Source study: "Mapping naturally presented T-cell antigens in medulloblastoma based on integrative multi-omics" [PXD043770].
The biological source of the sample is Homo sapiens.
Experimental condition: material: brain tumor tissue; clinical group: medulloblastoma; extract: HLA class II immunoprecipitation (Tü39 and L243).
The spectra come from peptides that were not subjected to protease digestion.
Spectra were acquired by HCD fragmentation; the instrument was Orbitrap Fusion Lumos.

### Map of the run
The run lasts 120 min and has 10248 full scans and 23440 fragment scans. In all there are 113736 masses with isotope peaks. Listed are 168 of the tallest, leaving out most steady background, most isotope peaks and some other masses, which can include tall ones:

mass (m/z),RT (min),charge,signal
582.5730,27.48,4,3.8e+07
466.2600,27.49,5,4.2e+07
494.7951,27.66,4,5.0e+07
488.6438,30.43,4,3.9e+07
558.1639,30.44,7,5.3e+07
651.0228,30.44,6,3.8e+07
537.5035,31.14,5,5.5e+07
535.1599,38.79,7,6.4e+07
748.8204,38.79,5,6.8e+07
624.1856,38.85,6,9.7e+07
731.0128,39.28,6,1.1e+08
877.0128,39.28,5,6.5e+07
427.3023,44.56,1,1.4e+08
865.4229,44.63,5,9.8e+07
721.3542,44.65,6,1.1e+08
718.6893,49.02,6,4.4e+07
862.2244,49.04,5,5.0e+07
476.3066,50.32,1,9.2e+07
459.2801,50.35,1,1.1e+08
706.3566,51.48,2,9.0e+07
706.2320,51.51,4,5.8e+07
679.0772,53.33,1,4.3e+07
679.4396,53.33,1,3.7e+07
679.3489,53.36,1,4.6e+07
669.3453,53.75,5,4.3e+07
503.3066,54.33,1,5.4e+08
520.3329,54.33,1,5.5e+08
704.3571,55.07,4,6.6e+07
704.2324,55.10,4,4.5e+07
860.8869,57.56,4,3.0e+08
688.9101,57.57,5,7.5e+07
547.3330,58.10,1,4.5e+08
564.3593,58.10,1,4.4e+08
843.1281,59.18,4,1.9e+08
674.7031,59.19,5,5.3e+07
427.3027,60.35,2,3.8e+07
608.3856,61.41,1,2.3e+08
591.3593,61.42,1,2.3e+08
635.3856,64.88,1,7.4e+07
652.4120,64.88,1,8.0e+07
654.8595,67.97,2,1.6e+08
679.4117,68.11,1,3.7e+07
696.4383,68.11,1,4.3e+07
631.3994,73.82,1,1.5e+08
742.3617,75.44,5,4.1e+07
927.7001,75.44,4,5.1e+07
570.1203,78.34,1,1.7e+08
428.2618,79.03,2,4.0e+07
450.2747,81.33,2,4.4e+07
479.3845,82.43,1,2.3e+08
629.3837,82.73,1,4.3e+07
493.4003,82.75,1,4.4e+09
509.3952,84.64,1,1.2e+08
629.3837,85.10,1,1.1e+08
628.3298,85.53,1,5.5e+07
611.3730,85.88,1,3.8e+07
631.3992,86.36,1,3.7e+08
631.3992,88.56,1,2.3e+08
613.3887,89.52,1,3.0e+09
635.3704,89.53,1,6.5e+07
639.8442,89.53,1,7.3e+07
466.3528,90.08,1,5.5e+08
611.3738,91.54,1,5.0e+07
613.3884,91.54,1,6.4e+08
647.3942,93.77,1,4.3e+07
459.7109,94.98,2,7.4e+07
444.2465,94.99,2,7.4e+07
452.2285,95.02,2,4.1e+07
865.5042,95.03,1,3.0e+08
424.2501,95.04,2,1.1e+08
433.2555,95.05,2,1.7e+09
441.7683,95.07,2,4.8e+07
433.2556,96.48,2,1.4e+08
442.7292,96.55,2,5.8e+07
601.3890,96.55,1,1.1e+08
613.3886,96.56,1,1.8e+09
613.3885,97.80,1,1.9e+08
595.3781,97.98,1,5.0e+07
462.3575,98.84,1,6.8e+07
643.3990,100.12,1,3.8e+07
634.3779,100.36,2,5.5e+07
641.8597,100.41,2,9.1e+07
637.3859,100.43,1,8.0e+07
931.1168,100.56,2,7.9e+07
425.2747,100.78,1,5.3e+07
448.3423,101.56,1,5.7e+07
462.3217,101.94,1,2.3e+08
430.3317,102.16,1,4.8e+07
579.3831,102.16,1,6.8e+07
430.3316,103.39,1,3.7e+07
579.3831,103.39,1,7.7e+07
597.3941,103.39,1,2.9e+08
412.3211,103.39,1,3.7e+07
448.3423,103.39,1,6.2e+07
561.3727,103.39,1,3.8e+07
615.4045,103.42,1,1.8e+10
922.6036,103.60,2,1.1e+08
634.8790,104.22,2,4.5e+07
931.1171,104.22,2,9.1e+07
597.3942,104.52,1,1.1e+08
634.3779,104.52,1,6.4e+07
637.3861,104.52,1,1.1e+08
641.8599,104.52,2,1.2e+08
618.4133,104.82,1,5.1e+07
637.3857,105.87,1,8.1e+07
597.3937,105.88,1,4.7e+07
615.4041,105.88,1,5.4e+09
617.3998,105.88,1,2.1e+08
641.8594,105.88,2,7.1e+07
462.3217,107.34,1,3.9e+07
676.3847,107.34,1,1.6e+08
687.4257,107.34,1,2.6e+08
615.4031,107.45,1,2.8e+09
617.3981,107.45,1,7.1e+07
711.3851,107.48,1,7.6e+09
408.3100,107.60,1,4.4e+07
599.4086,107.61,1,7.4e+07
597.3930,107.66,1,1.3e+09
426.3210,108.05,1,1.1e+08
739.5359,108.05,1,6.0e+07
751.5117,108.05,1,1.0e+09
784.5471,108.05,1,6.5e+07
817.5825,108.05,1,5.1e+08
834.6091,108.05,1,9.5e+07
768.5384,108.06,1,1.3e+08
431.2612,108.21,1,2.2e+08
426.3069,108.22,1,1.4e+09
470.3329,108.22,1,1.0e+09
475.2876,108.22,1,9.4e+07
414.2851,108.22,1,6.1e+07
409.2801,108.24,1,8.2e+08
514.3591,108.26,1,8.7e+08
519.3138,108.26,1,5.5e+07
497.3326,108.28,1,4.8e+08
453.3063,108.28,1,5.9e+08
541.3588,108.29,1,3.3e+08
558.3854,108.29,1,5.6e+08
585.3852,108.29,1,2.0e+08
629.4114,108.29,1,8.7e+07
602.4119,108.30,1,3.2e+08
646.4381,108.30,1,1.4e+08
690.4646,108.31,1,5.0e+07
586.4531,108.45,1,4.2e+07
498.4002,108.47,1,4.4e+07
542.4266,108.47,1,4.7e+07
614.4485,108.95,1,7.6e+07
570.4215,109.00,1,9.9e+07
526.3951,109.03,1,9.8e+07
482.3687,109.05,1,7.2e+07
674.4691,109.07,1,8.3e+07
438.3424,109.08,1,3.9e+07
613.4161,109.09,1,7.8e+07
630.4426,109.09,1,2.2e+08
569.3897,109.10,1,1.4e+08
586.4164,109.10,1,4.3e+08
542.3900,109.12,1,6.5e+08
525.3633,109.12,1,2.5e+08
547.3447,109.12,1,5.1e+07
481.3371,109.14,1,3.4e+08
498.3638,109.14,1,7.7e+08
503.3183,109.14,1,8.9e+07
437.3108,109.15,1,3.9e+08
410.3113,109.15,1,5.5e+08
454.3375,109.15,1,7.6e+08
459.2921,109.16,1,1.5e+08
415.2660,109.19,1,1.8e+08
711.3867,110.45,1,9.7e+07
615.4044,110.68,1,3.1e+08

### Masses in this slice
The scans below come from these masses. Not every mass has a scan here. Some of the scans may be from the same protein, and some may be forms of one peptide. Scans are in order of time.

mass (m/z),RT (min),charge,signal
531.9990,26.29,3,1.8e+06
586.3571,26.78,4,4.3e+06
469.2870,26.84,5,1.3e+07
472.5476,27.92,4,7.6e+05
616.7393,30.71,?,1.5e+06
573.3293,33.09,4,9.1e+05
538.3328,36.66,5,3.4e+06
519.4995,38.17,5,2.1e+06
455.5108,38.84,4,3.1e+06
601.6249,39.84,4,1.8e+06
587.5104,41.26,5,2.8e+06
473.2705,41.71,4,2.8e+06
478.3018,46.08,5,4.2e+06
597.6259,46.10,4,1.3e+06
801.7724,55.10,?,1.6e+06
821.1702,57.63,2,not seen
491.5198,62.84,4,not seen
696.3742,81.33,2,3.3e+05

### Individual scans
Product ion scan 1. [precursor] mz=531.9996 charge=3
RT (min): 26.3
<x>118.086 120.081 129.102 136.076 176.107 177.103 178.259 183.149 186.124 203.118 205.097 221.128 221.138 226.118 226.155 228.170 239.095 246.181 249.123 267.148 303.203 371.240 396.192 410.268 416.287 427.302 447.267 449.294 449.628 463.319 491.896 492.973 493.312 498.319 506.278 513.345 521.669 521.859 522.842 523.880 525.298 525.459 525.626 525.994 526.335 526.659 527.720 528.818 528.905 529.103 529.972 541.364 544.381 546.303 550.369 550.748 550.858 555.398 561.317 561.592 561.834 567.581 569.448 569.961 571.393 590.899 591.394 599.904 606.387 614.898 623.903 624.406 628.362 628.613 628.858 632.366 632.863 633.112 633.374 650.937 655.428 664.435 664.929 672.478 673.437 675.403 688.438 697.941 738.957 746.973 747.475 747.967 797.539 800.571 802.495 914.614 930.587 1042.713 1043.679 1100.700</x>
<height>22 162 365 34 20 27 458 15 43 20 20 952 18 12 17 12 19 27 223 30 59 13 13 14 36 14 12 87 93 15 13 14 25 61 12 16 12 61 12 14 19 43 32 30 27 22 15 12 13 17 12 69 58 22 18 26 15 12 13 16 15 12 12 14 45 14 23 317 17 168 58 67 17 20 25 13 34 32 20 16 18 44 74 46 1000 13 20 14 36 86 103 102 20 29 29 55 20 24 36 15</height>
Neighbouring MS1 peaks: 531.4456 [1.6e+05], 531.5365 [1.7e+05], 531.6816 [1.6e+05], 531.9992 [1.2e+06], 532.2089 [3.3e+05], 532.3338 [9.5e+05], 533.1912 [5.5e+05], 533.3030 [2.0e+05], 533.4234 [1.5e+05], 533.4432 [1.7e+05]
Interpreted peaks: y1 118.086, y2 246.181, y3 303.203, y4 416.287, y5 544.381, y6 672.478, y7 800.571, y8 914.614, y9 1042.713, y9^2+ 521.859, y10^2+ 571.393, y11^2+ 599.904, y12^2+ 673.437, y13^2+ 746.973, y13^3+ 498.319, b2 249.123, b3 396.192, b13^2+ 738.957, y2-18 228.170, y8-17^2+ 449.294, y9-17^2+ 513.345, y11-17^2+ 591.394, y12-17^2+ 664.929, a2 221.128, parent-18^3+ 525.994, internal-FG-28 177.103, internal-GK 186.124, internal-FG 205.097, internal-KNK 371.240, internal-KKIG 427.302, immonium F 120.081, y13^2+ isotope 747.475
ID: TFFGVKNKKKIGKV
Conf.: 99%
Could also be: none in contention

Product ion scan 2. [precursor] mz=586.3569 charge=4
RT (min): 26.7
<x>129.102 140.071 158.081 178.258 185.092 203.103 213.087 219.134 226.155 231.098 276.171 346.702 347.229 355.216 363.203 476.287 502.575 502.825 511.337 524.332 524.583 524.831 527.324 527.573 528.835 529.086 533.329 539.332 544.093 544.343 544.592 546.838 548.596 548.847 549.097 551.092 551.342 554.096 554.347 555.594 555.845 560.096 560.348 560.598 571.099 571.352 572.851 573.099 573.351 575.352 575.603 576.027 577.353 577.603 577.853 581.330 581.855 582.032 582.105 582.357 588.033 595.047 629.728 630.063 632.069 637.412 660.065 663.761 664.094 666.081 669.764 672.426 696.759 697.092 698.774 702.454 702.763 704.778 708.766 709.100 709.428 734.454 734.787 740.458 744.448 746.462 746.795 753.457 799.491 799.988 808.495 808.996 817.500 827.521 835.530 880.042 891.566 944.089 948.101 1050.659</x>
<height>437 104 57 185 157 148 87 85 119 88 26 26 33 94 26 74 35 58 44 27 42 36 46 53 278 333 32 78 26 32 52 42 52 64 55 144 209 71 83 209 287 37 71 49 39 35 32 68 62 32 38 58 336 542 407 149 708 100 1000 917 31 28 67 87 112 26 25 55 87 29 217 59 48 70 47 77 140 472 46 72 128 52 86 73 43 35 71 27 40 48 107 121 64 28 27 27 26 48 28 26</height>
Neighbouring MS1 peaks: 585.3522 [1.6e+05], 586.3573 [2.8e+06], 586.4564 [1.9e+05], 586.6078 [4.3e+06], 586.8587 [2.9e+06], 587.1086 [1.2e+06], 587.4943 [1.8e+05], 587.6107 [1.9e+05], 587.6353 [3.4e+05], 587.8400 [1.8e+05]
Interpreted peaks: y2 219.134, y3 347.229, y5 581.330, y6 709.428, y6^2+ 355.216, y14^2+ 880.042, y15^2+ 944.089, y15^3+ 629.728, y16^3+ 672.426, y17^3+ 704.778, y17^4+ 528.835, y18^4+ 554.096, b2 231.098, b12^2+ 753.457, b13^2+ 817.500, b14^3+ 588.033, b17^3+ 708.766, b18^3+ 746.462, y4-18 476.287, y6-17^2+ 346.702, b2-18 213.087, b12-18^2+ 744.448, b13-18^2+ 808.495, a2 203.103, parent-18^4+ 581.855, parent-17^4+ 582.105, internal-SFK 363.203, y17^4+ isotope 529.086, y18^4+ isotope 554.347, parent-17^4+ isotope 582.357, y15^3+ isotope 630.063, b17^3+ isotope 709.100, b18^3+ isotope 746.795, b13-18^2+ isotope 808.996
ID: ETPKKKKKRFSFKKSFKLS
Conf.: 99%
Could also be: none in contention

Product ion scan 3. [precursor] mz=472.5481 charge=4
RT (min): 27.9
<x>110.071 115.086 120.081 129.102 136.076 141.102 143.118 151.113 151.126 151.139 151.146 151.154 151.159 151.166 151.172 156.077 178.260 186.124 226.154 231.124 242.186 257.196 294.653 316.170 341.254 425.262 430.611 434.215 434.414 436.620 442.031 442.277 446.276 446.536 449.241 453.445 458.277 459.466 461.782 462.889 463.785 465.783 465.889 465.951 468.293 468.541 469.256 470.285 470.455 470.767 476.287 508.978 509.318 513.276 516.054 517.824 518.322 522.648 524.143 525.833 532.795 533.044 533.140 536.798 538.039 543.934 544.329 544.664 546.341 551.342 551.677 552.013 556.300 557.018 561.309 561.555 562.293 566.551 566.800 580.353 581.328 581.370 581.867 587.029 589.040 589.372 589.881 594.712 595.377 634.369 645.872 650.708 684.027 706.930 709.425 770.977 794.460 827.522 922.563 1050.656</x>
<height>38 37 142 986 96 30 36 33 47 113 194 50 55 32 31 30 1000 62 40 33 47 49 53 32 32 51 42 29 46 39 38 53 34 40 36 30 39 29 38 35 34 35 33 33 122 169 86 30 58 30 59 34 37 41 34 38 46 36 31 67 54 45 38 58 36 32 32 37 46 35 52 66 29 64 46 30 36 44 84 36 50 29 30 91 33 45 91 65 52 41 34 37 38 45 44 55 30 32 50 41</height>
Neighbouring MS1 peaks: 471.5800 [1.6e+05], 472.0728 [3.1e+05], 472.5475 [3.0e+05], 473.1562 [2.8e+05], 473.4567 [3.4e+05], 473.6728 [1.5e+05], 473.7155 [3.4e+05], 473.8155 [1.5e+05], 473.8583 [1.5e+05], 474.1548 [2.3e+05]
Compared with scan 2, this peptide measures about 455.24 Da lighter. Shared peaks include that scan's y5 and y6. Shifted by that mass, divided by the ion's charge: scan 2's b12^2+ to 525.833 (b8^2+ here), b13^2+ to 589.881 (b9^2+ here), b17^3+ to 557.018 (b13^3+ here), b18^3+ to 594.712 (b14^3+ here).
Interpreted peaks: y5 581.328, y6 709.425, y13^3+ 544.329, y14^3+ 587.029, b2 257.196, b2^2+ 129.102, b8 1050.656, b8^2+ 525.833, b9^2+ 589.881, b12^2+ 770.977, b13^3+ 557.018, b14^3+ 594.712, y4-18 476.287, b9-17^2+ 581.370, parent-17^4+ 468.293, immonium F 120.081, parent-17^4+ isotope 468.541, y13^3+ isotope 544.664, b9-17^2+ isotope 581.867
ID: KKKKRFSFKKSFKLS
Conf.: 99%
Could also be: none in contention

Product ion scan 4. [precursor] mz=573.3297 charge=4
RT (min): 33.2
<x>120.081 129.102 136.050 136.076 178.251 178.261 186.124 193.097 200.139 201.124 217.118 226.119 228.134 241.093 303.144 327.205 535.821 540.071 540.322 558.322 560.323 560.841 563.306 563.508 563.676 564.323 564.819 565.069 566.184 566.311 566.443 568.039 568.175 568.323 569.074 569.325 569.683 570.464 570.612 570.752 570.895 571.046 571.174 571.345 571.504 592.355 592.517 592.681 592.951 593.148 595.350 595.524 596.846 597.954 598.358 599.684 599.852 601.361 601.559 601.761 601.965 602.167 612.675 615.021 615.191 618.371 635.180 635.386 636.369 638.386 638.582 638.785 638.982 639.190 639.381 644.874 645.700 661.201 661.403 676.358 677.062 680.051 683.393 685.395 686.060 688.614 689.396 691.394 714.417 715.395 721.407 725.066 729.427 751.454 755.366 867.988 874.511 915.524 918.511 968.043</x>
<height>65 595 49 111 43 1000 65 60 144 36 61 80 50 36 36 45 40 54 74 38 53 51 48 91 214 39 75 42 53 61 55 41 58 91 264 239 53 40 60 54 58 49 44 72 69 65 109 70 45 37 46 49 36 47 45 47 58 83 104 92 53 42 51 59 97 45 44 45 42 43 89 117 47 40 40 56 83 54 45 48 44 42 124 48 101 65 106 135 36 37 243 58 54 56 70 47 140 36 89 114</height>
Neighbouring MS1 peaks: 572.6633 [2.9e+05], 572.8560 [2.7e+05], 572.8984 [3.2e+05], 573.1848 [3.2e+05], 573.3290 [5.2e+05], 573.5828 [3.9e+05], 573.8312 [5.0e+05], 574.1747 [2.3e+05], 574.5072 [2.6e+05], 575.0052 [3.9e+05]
Interpreted peaks: y7 689.396, y9 874.511, y17^2+ 867.988, y18^2+ 918.511, y18^3+ 612.675, y19^2+ 968.043, y19^3+ 645.700, y20^3+ 683.393, y21^3+ 721.407, b6^2+ 327.205, b11^2+ 601.361, b12^2+ 644.874, b20^3+ 691.394, y2-18 201.124, b2-17 226.119, b6-18 635.386, b6-17 636.369, b11-18^2+ 592.355, parent-17^4+ 569.074, parent-17^4+ isotope 569.325
ID: KNIVTPRTPPPSQGKGRGLSLS
Conf.: 99%
Could also be: none in contention

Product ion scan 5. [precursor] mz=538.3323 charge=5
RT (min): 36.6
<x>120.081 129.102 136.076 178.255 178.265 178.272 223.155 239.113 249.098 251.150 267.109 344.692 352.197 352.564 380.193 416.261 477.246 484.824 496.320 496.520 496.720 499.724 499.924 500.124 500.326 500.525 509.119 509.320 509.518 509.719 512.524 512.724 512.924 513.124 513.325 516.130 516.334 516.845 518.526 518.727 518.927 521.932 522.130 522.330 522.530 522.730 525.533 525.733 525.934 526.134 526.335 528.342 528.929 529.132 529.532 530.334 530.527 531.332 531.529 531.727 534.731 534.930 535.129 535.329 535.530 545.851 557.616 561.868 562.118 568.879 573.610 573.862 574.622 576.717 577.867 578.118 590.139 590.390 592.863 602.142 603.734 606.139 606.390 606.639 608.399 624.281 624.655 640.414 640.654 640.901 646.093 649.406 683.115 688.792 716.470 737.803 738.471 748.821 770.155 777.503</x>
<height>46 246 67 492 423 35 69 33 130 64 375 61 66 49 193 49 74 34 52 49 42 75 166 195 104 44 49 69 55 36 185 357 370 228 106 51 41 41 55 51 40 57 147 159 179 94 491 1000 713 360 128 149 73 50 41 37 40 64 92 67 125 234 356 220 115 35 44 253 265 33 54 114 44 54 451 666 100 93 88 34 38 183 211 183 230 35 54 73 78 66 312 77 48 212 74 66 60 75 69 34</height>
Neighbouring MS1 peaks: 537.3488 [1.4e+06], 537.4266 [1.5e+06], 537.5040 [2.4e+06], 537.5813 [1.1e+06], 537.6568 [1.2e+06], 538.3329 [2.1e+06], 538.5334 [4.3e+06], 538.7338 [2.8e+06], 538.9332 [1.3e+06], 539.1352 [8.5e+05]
Interpreted peaks: y3 416.261, y8^2+ 528.342, y8^3+ 352.564, y9^2+ 592.863, y10^2+ 649.406, y12^2+ 777.503, y14^3+ 608.399, y15^3+ 646.093, y16^3+ 688.792, y17^3+ 737.803, y18^3+ 770.155, y20^5+ 512.524, b2 267.109, b3 380.193, b4 477.246, b5 624.281, y5-17 640.414, b2-18 249.098, a2 239.113, a3 352.197, parent-64^5+ 525.533, parent-18^5+ 534.731, parent-17^5+ 534.930, y20^5+ isotope 512.724, y20^5+ 2nd isotope 512.924, y20^5+ 3rd isotope 513.124, parent-64^5+ isotope 525.733, parent-64^5+ 2nd isotope 525.934, parent-64^5+ 3rd isotope 526.134, parent-17^5+ isotope 535.129, parent-17^5+ 2nd isotope 535.329, parent-17^5+ 3rd isotope 535.530
ID: [Acetyl]-SHLPM[Oxidation]KLLRKKIEKRNLKLRQ
Conf.: 99%
Could also be: none in contention

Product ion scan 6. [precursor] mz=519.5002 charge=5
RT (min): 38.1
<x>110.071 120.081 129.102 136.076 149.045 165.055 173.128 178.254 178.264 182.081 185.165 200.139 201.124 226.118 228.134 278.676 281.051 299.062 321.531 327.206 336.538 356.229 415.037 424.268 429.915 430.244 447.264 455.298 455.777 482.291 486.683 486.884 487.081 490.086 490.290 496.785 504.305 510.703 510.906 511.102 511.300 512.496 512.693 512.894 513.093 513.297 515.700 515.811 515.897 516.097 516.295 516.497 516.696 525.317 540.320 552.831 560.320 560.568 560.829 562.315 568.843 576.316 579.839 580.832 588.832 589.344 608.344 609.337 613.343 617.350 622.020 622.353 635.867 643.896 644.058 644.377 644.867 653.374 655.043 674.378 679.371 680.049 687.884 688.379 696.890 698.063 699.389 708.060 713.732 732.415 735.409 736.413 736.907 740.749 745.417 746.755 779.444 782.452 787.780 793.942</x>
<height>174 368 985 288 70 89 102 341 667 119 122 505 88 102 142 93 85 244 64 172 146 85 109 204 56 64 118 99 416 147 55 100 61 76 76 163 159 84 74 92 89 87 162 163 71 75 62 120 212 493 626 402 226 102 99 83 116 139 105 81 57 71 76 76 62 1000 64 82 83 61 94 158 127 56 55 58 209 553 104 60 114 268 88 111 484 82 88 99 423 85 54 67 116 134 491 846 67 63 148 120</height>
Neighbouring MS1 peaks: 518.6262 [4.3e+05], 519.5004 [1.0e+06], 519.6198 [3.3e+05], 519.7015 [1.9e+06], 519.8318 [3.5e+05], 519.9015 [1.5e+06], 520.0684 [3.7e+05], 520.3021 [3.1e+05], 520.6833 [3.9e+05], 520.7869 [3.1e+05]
Relative to scan 4, the neutral mass is about 303.17 Da heavier. The peaks in common include that scan's b6^2+ and b12^2+. Shifted by that mass, divided by the ion's charge: scan 4's y18^3+ to 713.732 (y20^3+ here), y19^3+ to 746.755 (y21^3+ here).
Interpreted peaks: y5 609.337, y7 779.444, y9^2+ 496.785, y10^2+ 560.829, y11^2+ 589.344, y12^2+ 653.374, y13^2+ 696.890, y14^2+ 745.417, y15^2+ 793.942, y19^3+ 680.049, y20^3+ 713.732, y21^3+ 746.755, b3 356.229, b4 455.298, b5^2+ 278.676, b6^2+ 327.206, b8^2+ 455.777, b9^2+ 504.305, b9^3+ 336.538, b10^2+ 552.831, b12^2+ 644.867, y11-17^2+ 580.832, y13-18^2+ 687.884, y13-17^2+ 688.379, y14-18^2+ 736.413, y14-17^2+ 736.907, b2-17 226.118, b8-17^2+ 447.264, b12-18^2+ 635.867, parent-18^5+ 515.897, parent-17^5+ 516.097, internal-VT-28 173.128, internal-NI-28 200.139, internal-VT 201.124, internal-NI 228.134, immonium F 120.081, parent-17^5+ isotope 516.295, parent-17^5+ 2nd isotope 516.497, parent-17^5+ 3rd isotope 516.696
ID: KNIVTPRTPPPSQGKGRGLSLSRF
Conf.: 99%
Could also be: none in contention

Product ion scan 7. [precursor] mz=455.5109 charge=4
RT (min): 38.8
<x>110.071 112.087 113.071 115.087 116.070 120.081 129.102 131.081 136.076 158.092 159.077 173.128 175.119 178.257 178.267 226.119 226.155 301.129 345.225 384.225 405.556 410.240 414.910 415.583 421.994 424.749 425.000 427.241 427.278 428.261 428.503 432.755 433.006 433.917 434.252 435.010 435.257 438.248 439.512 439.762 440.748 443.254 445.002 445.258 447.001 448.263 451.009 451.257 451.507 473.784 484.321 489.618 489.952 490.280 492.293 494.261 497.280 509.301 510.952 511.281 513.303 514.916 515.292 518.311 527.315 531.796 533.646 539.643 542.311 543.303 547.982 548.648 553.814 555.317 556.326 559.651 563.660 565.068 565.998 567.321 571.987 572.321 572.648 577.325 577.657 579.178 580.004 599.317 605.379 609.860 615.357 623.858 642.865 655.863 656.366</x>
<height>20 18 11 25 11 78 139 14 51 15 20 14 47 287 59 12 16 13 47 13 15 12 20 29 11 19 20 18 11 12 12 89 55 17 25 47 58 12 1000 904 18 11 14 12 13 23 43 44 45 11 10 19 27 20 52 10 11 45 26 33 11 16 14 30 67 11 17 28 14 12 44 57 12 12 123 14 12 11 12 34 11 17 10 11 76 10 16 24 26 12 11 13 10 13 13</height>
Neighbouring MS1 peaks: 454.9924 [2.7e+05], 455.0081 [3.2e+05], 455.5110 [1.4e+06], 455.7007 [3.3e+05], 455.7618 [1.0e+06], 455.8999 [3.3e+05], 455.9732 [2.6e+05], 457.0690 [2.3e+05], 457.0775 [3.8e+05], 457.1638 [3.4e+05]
Interpreted peaks: y1 175.119, y3 345.225, y4 492.293, y5 605.379, y8^2+ 473.784, y9^2+ 509.301, y11^3+ 415.583, b2 159.077, b4 428.261, b9^2+ 494.261, b11^3+ 405.556, b12^3+ 443.254, b14^3+ 511.281, y1-17 158.092, b11-17^2+ 599.317, b12-17^2+ 655.863, a2 131.081, parent-64^4+ 439.512, parent-18^4+ 451.009, parent-17^4+ 451.257, immonium R-17 112.087, immonium F 120.081, parent-64^4+ isotope 439.762, parent-17^4+ isotope 451.507, b12-17^2+ isotope 656.366
ID: ASLRM[Oxidation]ARANARLFGIR
Conf.: 90%
Could also be: none in contention

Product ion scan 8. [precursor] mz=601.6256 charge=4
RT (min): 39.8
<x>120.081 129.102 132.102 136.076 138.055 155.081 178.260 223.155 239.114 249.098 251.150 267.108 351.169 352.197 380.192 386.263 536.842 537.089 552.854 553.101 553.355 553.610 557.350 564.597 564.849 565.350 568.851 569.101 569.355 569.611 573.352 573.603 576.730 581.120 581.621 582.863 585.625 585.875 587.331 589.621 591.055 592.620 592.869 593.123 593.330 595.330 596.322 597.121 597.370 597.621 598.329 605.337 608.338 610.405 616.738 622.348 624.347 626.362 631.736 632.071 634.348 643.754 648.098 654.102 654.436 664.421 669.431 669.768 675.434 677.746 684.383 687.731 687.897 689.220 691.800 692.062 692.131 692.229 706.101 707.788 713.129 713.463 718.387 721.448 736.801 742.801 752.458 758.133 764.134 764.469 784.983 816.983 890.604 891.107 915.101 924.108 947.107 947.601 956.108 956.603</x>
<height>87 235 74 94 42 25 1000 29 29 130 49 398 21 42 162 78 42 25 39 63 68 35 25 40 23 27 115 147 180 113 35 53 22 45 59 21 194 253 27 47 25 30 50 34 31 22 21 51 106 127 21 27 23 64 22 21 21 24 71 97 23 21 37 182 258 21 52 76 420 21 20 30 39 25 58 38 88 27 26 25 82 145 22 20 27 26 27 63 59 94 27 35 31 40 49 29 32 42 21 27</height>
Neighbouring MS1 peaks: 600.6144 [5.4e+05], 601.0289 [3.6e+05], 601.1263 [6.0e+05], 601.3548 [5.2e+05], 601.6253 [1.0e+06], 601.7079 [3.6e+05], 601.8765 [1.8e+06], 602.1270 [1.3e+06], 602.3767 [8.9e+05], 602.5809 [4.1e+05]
Against scan 5, the neutral mass is about 284.15 Da lighter. Shared peaks include that scan's b2 and b3. Shifted by that mass, divided by the ion's charge: scan 5's y8^2+ to 386.263 (y6^2+ here), y18^3+ to 675.434 (y16^3+ here).
Interpreted peaks: y1 132.102, y6^2+ 386.263, y14^2+ 890.604, y16^3+ 675.434, y17^3+ 713.129, b2 267.108, b3 380.192, b12^2+ 752.458, b13^2+ 816.983, b18^3+ 758.133, b2-18 249.098, a2 239.114, a3 352.197, parent-64^4+ 585.625, parent-18^4+ 597.121, parent-17^4+ 597.370, parent-64^4+ isotope 585.875, parent-17^4+ isotope 597.621, y17^3+ isotope 713.463, y14^2+ isotope 891.107
ID: [Acetyl]-SHLPM[Oxidation]KLLRKKIEKRNLKL
Conf.: 90%
Could also be: none in contention

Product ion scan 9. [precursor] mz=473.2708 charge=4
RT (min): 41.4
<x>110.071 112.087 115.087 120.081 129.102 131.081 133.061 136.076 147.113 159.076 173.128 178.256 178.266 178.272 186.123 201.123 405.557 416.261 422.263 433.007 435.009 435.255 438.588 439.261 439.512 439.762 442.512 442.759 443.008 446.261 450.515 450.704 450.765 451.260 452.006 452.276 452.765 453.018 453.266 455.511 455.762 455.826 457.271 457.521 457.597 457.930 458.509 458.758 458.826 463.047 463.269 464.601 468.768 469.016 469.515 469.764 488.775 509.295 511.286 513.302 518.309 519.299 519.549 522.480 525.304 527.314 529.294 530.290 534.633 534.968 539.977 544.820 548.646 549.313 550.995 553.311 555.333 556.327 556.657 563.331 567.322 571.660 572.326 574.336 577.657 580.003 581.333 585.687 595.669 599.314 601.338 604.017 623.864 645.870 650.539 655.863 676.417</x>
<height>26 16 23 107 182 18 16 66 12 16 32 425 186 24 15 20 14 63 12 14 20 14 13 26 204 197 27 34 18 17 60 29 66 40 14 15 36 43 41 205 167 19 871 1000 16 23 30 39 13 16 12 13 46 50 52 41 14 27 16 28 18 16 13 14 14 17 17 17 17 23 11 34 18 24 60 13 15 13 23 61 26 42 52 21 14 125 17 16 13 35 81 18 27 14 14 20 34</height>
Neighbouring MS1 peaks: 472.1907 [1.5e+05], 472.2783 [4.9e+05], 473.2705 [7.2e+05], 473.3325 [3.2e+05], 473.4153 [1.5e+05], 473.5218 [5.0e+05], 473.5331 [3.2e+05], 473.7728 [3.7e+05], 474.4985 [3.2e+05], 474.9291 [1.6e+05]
Relative to scan 7, this peptide measures about 71.04 Da heavier. Recurring here: that scan's b2, b11^3+ and b14^3+. Shifted by that mass, divided by the ion's charge: that scan's y3 to 416.261 (y4 here), y4 to 563.331 (y5 here), y5 to 676.417 (y6 here), y8^2+ to 509.295 (y9^2+ here), y9^2+ to 544.820 (y10^2+ here).
Interpreted peaks: y4 416.261, y5 563.331, y6 676.417, y8^2+ 452.276, y9^2+ 509.295, y10^2+ 544.820, y12^3+ 439.261, y16^4+ 455.511, b2 159.076, b11^3+ 405.557, b14^3+ 511.286, b11-17^2+ 599.314, b12-17^2+ 655.863, a2 131.081, parent-64^4+ 457.271, parent-18^4+ 468.768, parent-17^4+ 469.016, immonium R-17 112.087, immonium F 120.081, y16^4+ isotope 455.762, parent-64^4+ isotope 457.521
ID: ASLRM[Oxidation]ARANARLFGIRA
Conf.: 90%
Could also be: none in contention

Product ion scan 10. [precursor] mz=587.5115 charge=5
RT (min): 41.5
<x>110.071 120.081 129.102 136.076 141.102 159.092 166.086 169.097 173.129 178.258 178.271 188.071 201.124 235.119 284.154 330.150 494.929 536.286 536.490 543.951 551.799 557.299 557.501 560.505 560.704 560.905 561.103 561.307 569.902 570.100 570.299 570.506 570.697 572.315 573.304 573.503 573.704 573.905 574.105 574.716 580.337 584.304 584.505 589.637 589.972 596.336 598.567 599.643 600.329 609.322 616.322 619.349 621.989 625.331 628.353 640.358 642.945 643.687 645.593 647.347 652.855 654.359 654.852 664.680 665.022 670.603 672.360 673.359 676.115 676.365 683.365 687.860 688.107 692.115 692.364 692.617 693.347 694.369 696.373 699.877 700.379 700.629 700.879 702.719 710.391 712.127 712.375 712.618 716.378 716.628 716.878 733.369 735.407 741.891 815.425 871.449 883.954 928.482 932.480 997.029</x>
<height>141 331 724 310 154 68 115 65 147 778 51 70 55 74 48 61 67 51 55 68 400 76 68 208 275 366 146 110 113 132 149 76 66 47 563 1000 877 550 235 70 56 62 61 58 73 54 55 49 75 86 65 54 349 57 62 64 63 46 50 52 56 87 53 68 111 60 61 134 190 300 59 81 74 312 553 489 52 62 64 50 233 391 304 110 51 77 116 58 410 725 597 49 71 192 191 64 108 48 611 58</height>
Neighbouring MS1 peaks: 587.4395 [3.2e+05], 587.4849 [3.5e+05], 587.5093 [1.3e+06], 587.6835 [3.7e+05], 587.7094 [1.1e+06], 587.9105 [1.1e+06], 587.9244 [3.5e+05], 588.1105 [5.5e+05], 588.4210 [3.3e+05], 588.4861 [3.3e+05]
Interpreted peaks: y8^2+ 551.799, y10^2+ 673.359, y11^2+ 741.891, y11^3+ 494.929, y12^2+ 815.425, y12^3+ 543.951, y13^2+ 883.954, y13^3+ 589.637, y14^2+ 932.480, y14^3+ 621.989, y15^3+ 664.680, y17^3+ 735.407, y21^5+ 536.490, y23^5+ 573.304, b2 169.097, b12^2+ 652.855, y11-17^2+ 733.369, a2 141.102, immonium H 110.071, immonium F 120.081, immonium W 159.092, y23^5+ isotope 573.503, y23^5+ 2nd isotope 573.704, y23^5+ 3rd isotope 573.905, y13^3+ isotope 589.972
ID: APSRNGM[Oxidation]VLKPHFHKDWQRRVATW
Conf.: 90%
Could also be: none in contention

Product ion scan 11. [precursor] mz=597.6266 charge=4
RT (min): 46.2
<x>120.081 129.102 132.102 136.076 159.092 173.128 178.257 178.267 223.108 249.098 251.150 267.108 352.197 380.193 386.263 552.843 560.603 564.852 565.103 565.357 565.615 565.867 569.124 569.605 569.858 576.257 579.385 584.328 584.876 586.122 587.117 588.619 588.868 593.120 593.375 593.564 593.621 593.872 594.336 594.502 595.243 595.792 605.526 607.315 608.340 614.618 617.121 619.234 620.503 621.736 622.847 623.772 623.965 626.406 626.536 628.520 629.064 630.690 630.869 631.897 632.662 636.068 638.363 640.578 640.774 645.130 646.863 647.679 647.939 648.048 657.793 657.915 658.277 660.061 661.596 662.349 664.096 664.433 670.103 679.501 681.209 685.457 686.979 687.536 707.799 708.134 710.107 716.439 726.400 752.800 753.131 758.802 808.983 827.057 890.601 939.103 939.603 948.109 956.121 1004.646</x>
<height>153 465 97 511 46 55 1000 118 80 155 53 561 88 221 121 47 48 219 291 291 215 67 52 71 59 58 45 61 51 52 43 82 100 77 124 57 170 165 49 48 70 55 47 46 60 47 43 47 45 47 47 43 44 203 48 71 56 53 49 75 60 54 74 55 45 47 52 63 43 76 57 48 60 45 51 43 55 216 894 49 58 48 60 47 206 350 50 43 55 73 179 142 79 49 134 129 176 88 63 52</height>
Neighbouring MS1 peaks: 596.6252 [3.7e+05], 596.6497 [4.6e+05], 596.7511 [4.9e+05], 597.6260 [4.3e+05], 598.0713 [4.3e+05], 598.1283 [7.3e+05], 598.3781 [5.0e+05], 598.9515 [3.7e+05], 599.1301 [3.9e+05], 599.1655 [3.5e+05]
Against scan 8, the neutral mass is about 16.00 Da lighter. Shared peaks include scan 8's b2, b3, y1, y6^2+ and y14^2+. Shifted by that mass, divided by the ion's charge: scan 8's b13^2+ to 808.983, b18^3+ to 752.800, y16^3+ to 670.103, y17^3+ to 707.799.
Interpreted peaks: y1 132.102, y6^2+ 386.263, y14^2+ 890.601, y15^2+ 956.121, y16^2+ 1004.646, y16^3+ 670.103, y17^3+ 707.799, b2 267.108, b3 380.193, b13^2+ 808.983, b17^3+ 710.107, b18^3+ 752.800, y5-17 626.406, b2-18 249.098, a3 352.197, parent-18^4+ 593.120, parent-17^4+ 593.375, parent-17^4+ isotope 593.621, parent-17^4+ 2nd isotope 593.872, y17^3+ isotope 708.134, b18^3+ isotope 753.131
ID: [Acetyl]-SHLPMKLLRKKIEKRNLKL
Conf.: 90%
Could also be: none in contention

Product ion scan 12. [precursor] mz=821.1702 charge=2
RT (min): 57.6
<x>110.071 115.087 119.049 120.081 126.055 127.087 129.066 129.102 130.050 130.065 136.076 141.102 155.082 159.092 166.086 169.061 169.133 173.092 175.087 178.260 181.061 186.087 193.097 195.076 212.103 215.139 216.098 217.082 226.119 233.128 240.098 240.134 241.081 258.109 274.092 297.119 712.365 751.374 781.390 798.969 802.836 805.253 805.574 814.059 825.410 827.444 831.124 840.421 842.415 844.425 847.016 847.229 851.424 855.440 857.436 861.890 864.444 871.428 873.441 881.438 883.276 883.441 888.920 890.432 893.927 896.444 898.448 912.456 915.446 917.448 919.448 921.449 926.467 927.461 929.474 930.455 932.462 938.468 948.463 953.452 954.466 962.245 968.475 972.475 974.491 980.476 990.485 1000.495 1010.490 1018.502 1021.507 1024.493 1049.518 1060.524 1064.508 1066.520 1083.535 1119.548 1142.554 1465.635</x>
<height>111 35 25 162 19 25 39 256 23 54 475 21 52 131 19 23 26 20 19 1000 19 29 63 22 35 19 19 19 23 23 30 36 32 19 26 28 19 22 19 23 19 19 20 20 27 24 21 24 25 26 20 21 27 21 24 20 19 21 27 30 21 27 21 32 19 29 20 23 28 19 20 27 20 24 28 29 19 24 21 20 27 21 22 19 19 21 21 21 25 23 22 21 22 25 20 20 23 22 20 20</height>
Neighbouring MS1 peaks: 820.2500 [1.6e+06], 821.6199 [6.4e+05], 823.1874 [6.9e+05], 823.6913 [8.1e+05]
Interpreted peaks: no assignments
ID: unknown

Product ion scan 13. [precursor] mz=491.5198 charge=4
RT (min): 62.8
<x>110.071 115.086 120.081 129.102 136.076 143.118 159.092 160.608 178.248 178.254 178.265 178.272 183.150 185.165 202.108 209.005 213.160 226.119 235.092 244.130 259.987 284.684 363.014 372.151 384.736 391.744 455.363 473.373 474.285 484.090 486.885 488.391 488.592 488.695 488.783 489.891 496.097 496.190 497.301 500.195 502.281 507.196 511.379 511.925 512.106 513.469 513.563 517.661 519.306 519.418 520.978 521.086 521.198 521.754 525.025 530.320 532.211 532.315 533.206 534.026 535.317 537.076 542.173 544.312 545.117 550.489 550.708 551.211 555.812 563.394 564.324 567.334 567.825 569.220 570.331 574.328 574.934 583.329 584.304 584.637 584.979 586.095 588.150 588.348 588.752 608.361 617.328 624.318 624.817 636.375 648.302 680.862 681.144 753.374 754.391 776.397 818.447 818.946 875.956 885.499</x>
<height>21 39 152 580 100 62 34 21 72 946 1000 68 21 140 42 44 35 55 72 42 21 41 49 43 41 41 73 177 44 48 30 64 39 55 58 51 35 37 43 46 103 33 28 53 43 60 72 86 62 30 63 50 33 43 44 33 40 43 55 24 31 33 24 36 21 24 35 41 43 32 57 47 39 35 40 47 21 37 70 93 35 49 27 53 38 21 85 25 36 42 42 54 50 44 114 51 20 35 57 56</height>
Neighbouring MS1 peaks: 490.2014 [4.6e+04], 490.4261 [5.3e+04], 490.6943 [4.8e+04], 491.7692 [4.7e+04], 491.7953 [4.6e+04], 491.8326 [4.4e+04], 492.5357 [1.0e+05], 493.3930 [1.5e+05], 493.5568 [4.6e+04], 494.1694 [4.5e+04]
Interpreted peaks: y2 235.092, y3 372.151, y5 648.302, y6 776.397, y8^2+ 502.281, y10^2+ 624.318, y11^2+ 680.862, y12^2+ 754.391, y13^2+ 818.447, y14^2+ 875.956, y14^3+ 584.304, y15^3+ 617.328, b2 213.160, a2 185.165, immonium H 110.071, immonium F 120.081, immonium Y 136.076, y14^3+ isotope 584.637, y10^2+ isotope 624.817, y13^2+ isotope 818.946
ID: LVDKFLEDVKKLYHSE
Conf.: 99%
Could also be: none in contention

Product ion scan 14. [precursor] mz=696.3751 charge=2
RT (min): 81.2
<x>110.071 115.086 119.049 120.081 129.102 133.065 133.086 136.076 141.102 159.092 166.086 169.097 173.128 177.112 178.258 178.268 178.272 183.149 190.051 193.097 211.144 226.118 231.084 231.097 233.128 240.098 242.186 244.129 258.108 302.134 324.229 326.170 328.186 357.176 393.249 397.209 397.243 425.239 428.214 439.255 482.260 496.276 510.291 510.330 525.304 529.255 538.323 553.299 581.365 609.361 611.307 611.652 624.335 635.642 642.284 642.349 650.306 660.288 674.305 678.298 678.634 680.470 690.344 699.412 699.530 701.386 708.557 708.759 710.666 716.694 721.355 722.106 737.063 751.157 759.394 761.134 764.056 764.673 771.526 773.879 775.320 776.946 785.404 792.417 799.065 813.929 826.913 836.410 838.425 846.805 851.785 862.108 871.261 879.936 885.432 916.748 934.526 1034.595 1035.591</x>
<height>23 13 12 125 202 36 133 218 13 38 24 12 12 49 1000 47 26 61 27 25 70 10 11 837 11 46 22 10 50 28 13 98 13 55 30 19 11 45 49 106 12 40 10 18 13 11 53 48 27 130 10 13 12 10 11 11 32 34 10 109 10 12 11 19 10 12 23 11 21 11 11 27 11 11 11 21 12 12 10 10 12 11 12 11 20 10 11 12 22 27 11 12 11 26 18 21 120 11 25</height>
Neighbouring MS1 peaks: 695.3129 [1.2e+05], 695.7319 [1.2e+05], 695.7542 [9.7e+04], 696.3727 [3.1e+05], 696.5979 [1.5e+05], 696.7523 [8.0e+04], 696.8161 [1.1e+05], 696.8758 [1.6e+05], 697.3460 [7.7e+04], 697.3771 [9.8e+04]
Interpreted peaks: y2 231.097, y3 302.134, b2 211.144, b3 324.229, b4 439.255, b5 538.323, b6 609.361, b9 934.526, y9-18 836.410, a2 183.149, a5 510.330, a6 581.365, internal-GAP 226.118, internal-PLD 326.170, internal-IDV 328.186, internal-APLD 397.209, internal-PLDV 425.239, internal-PLDVG 482.260, internal-PLDVGA 553.299
ID: PIIDVAPLDVGAPD
Conf.: 99%
Could also be: none in contention

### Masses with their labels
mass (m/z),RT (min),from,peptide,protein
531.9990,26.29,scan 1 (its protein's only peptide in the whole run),TFFGVKNKKKIGKV,RNASEH2B (rests on one peptide)
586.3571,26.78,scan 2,ETPKKKKKRFSFKKSFKLS,MARCKS
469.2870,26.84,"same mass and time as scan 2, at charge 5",ETPKKKKKRFSFKKSFKLS,MARCKS
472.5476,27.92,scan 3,KKKKRFSFKKSFKLS,MARCKS
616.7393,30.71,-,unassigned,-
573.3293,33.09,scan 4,KNIVTPRTPPPSQGKGRGLSLS,MBP
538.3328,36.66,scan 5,[Acetyl]-SHLPM[Oxidation]KLLRKKIEKRNLKLRQ,DDX18
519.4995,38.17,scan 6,KNIVTPRTPPPSQGKGRGLSLSRF,MBP
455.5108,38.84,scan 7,ASLRM[Oxidation]ARANARLFGIR,RPL13
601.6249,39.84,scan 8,[Acetyl]-SHLPM[Oxidation]KLLRKKIEKRNLKL,DDX18
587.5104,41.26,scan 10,APSRNGM[Oxidation]VLKPHFHKDWQRRVATW,RPL13
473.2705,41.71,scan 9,ASLRM[Oxidation]ARANARLFGIRA,RPL13
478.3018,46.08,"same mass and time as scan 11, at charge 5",[Acetyl]-SHLPMKLLRKKIEKRNLKL,DDX18
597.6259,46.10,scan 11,[Acetyl]-SHLPMKLLRKKIEKRNLKL,DDX18
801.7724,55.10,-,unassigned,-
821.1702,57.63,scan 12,unassigned,-
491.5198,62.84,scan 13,LVDKFLEDVKKLYHSE,SERPINA1
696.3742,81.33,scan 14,PIIDVAPLDVGAPD,COL1A1

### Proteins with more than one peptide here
- Scans 2 and 3: 2 peptides of Myristoylated alanine-rich C-kinase substrate (MARCKS, P29966). These scans cover residues 149-167 of its 332 residues.
- Scans 4 and 6: 2 peptides of Myelin basic protein (MBP, P02686). These scans cover residues 225-248 of its 304 residues.
- Scans 5, 8 and 11: 2 peptides of ATP-dependent RNA helicase DDX18 (DDX18, Q9NVP1). These scans cover residues 2-22 of its 670 residues.
- Scans 7, 9 and 10: 3 peptides of Large ribosomal subunit protein eL13 (RPL13, P26373). These scans cover residues 2-25 and 180-196 of its 211 residues.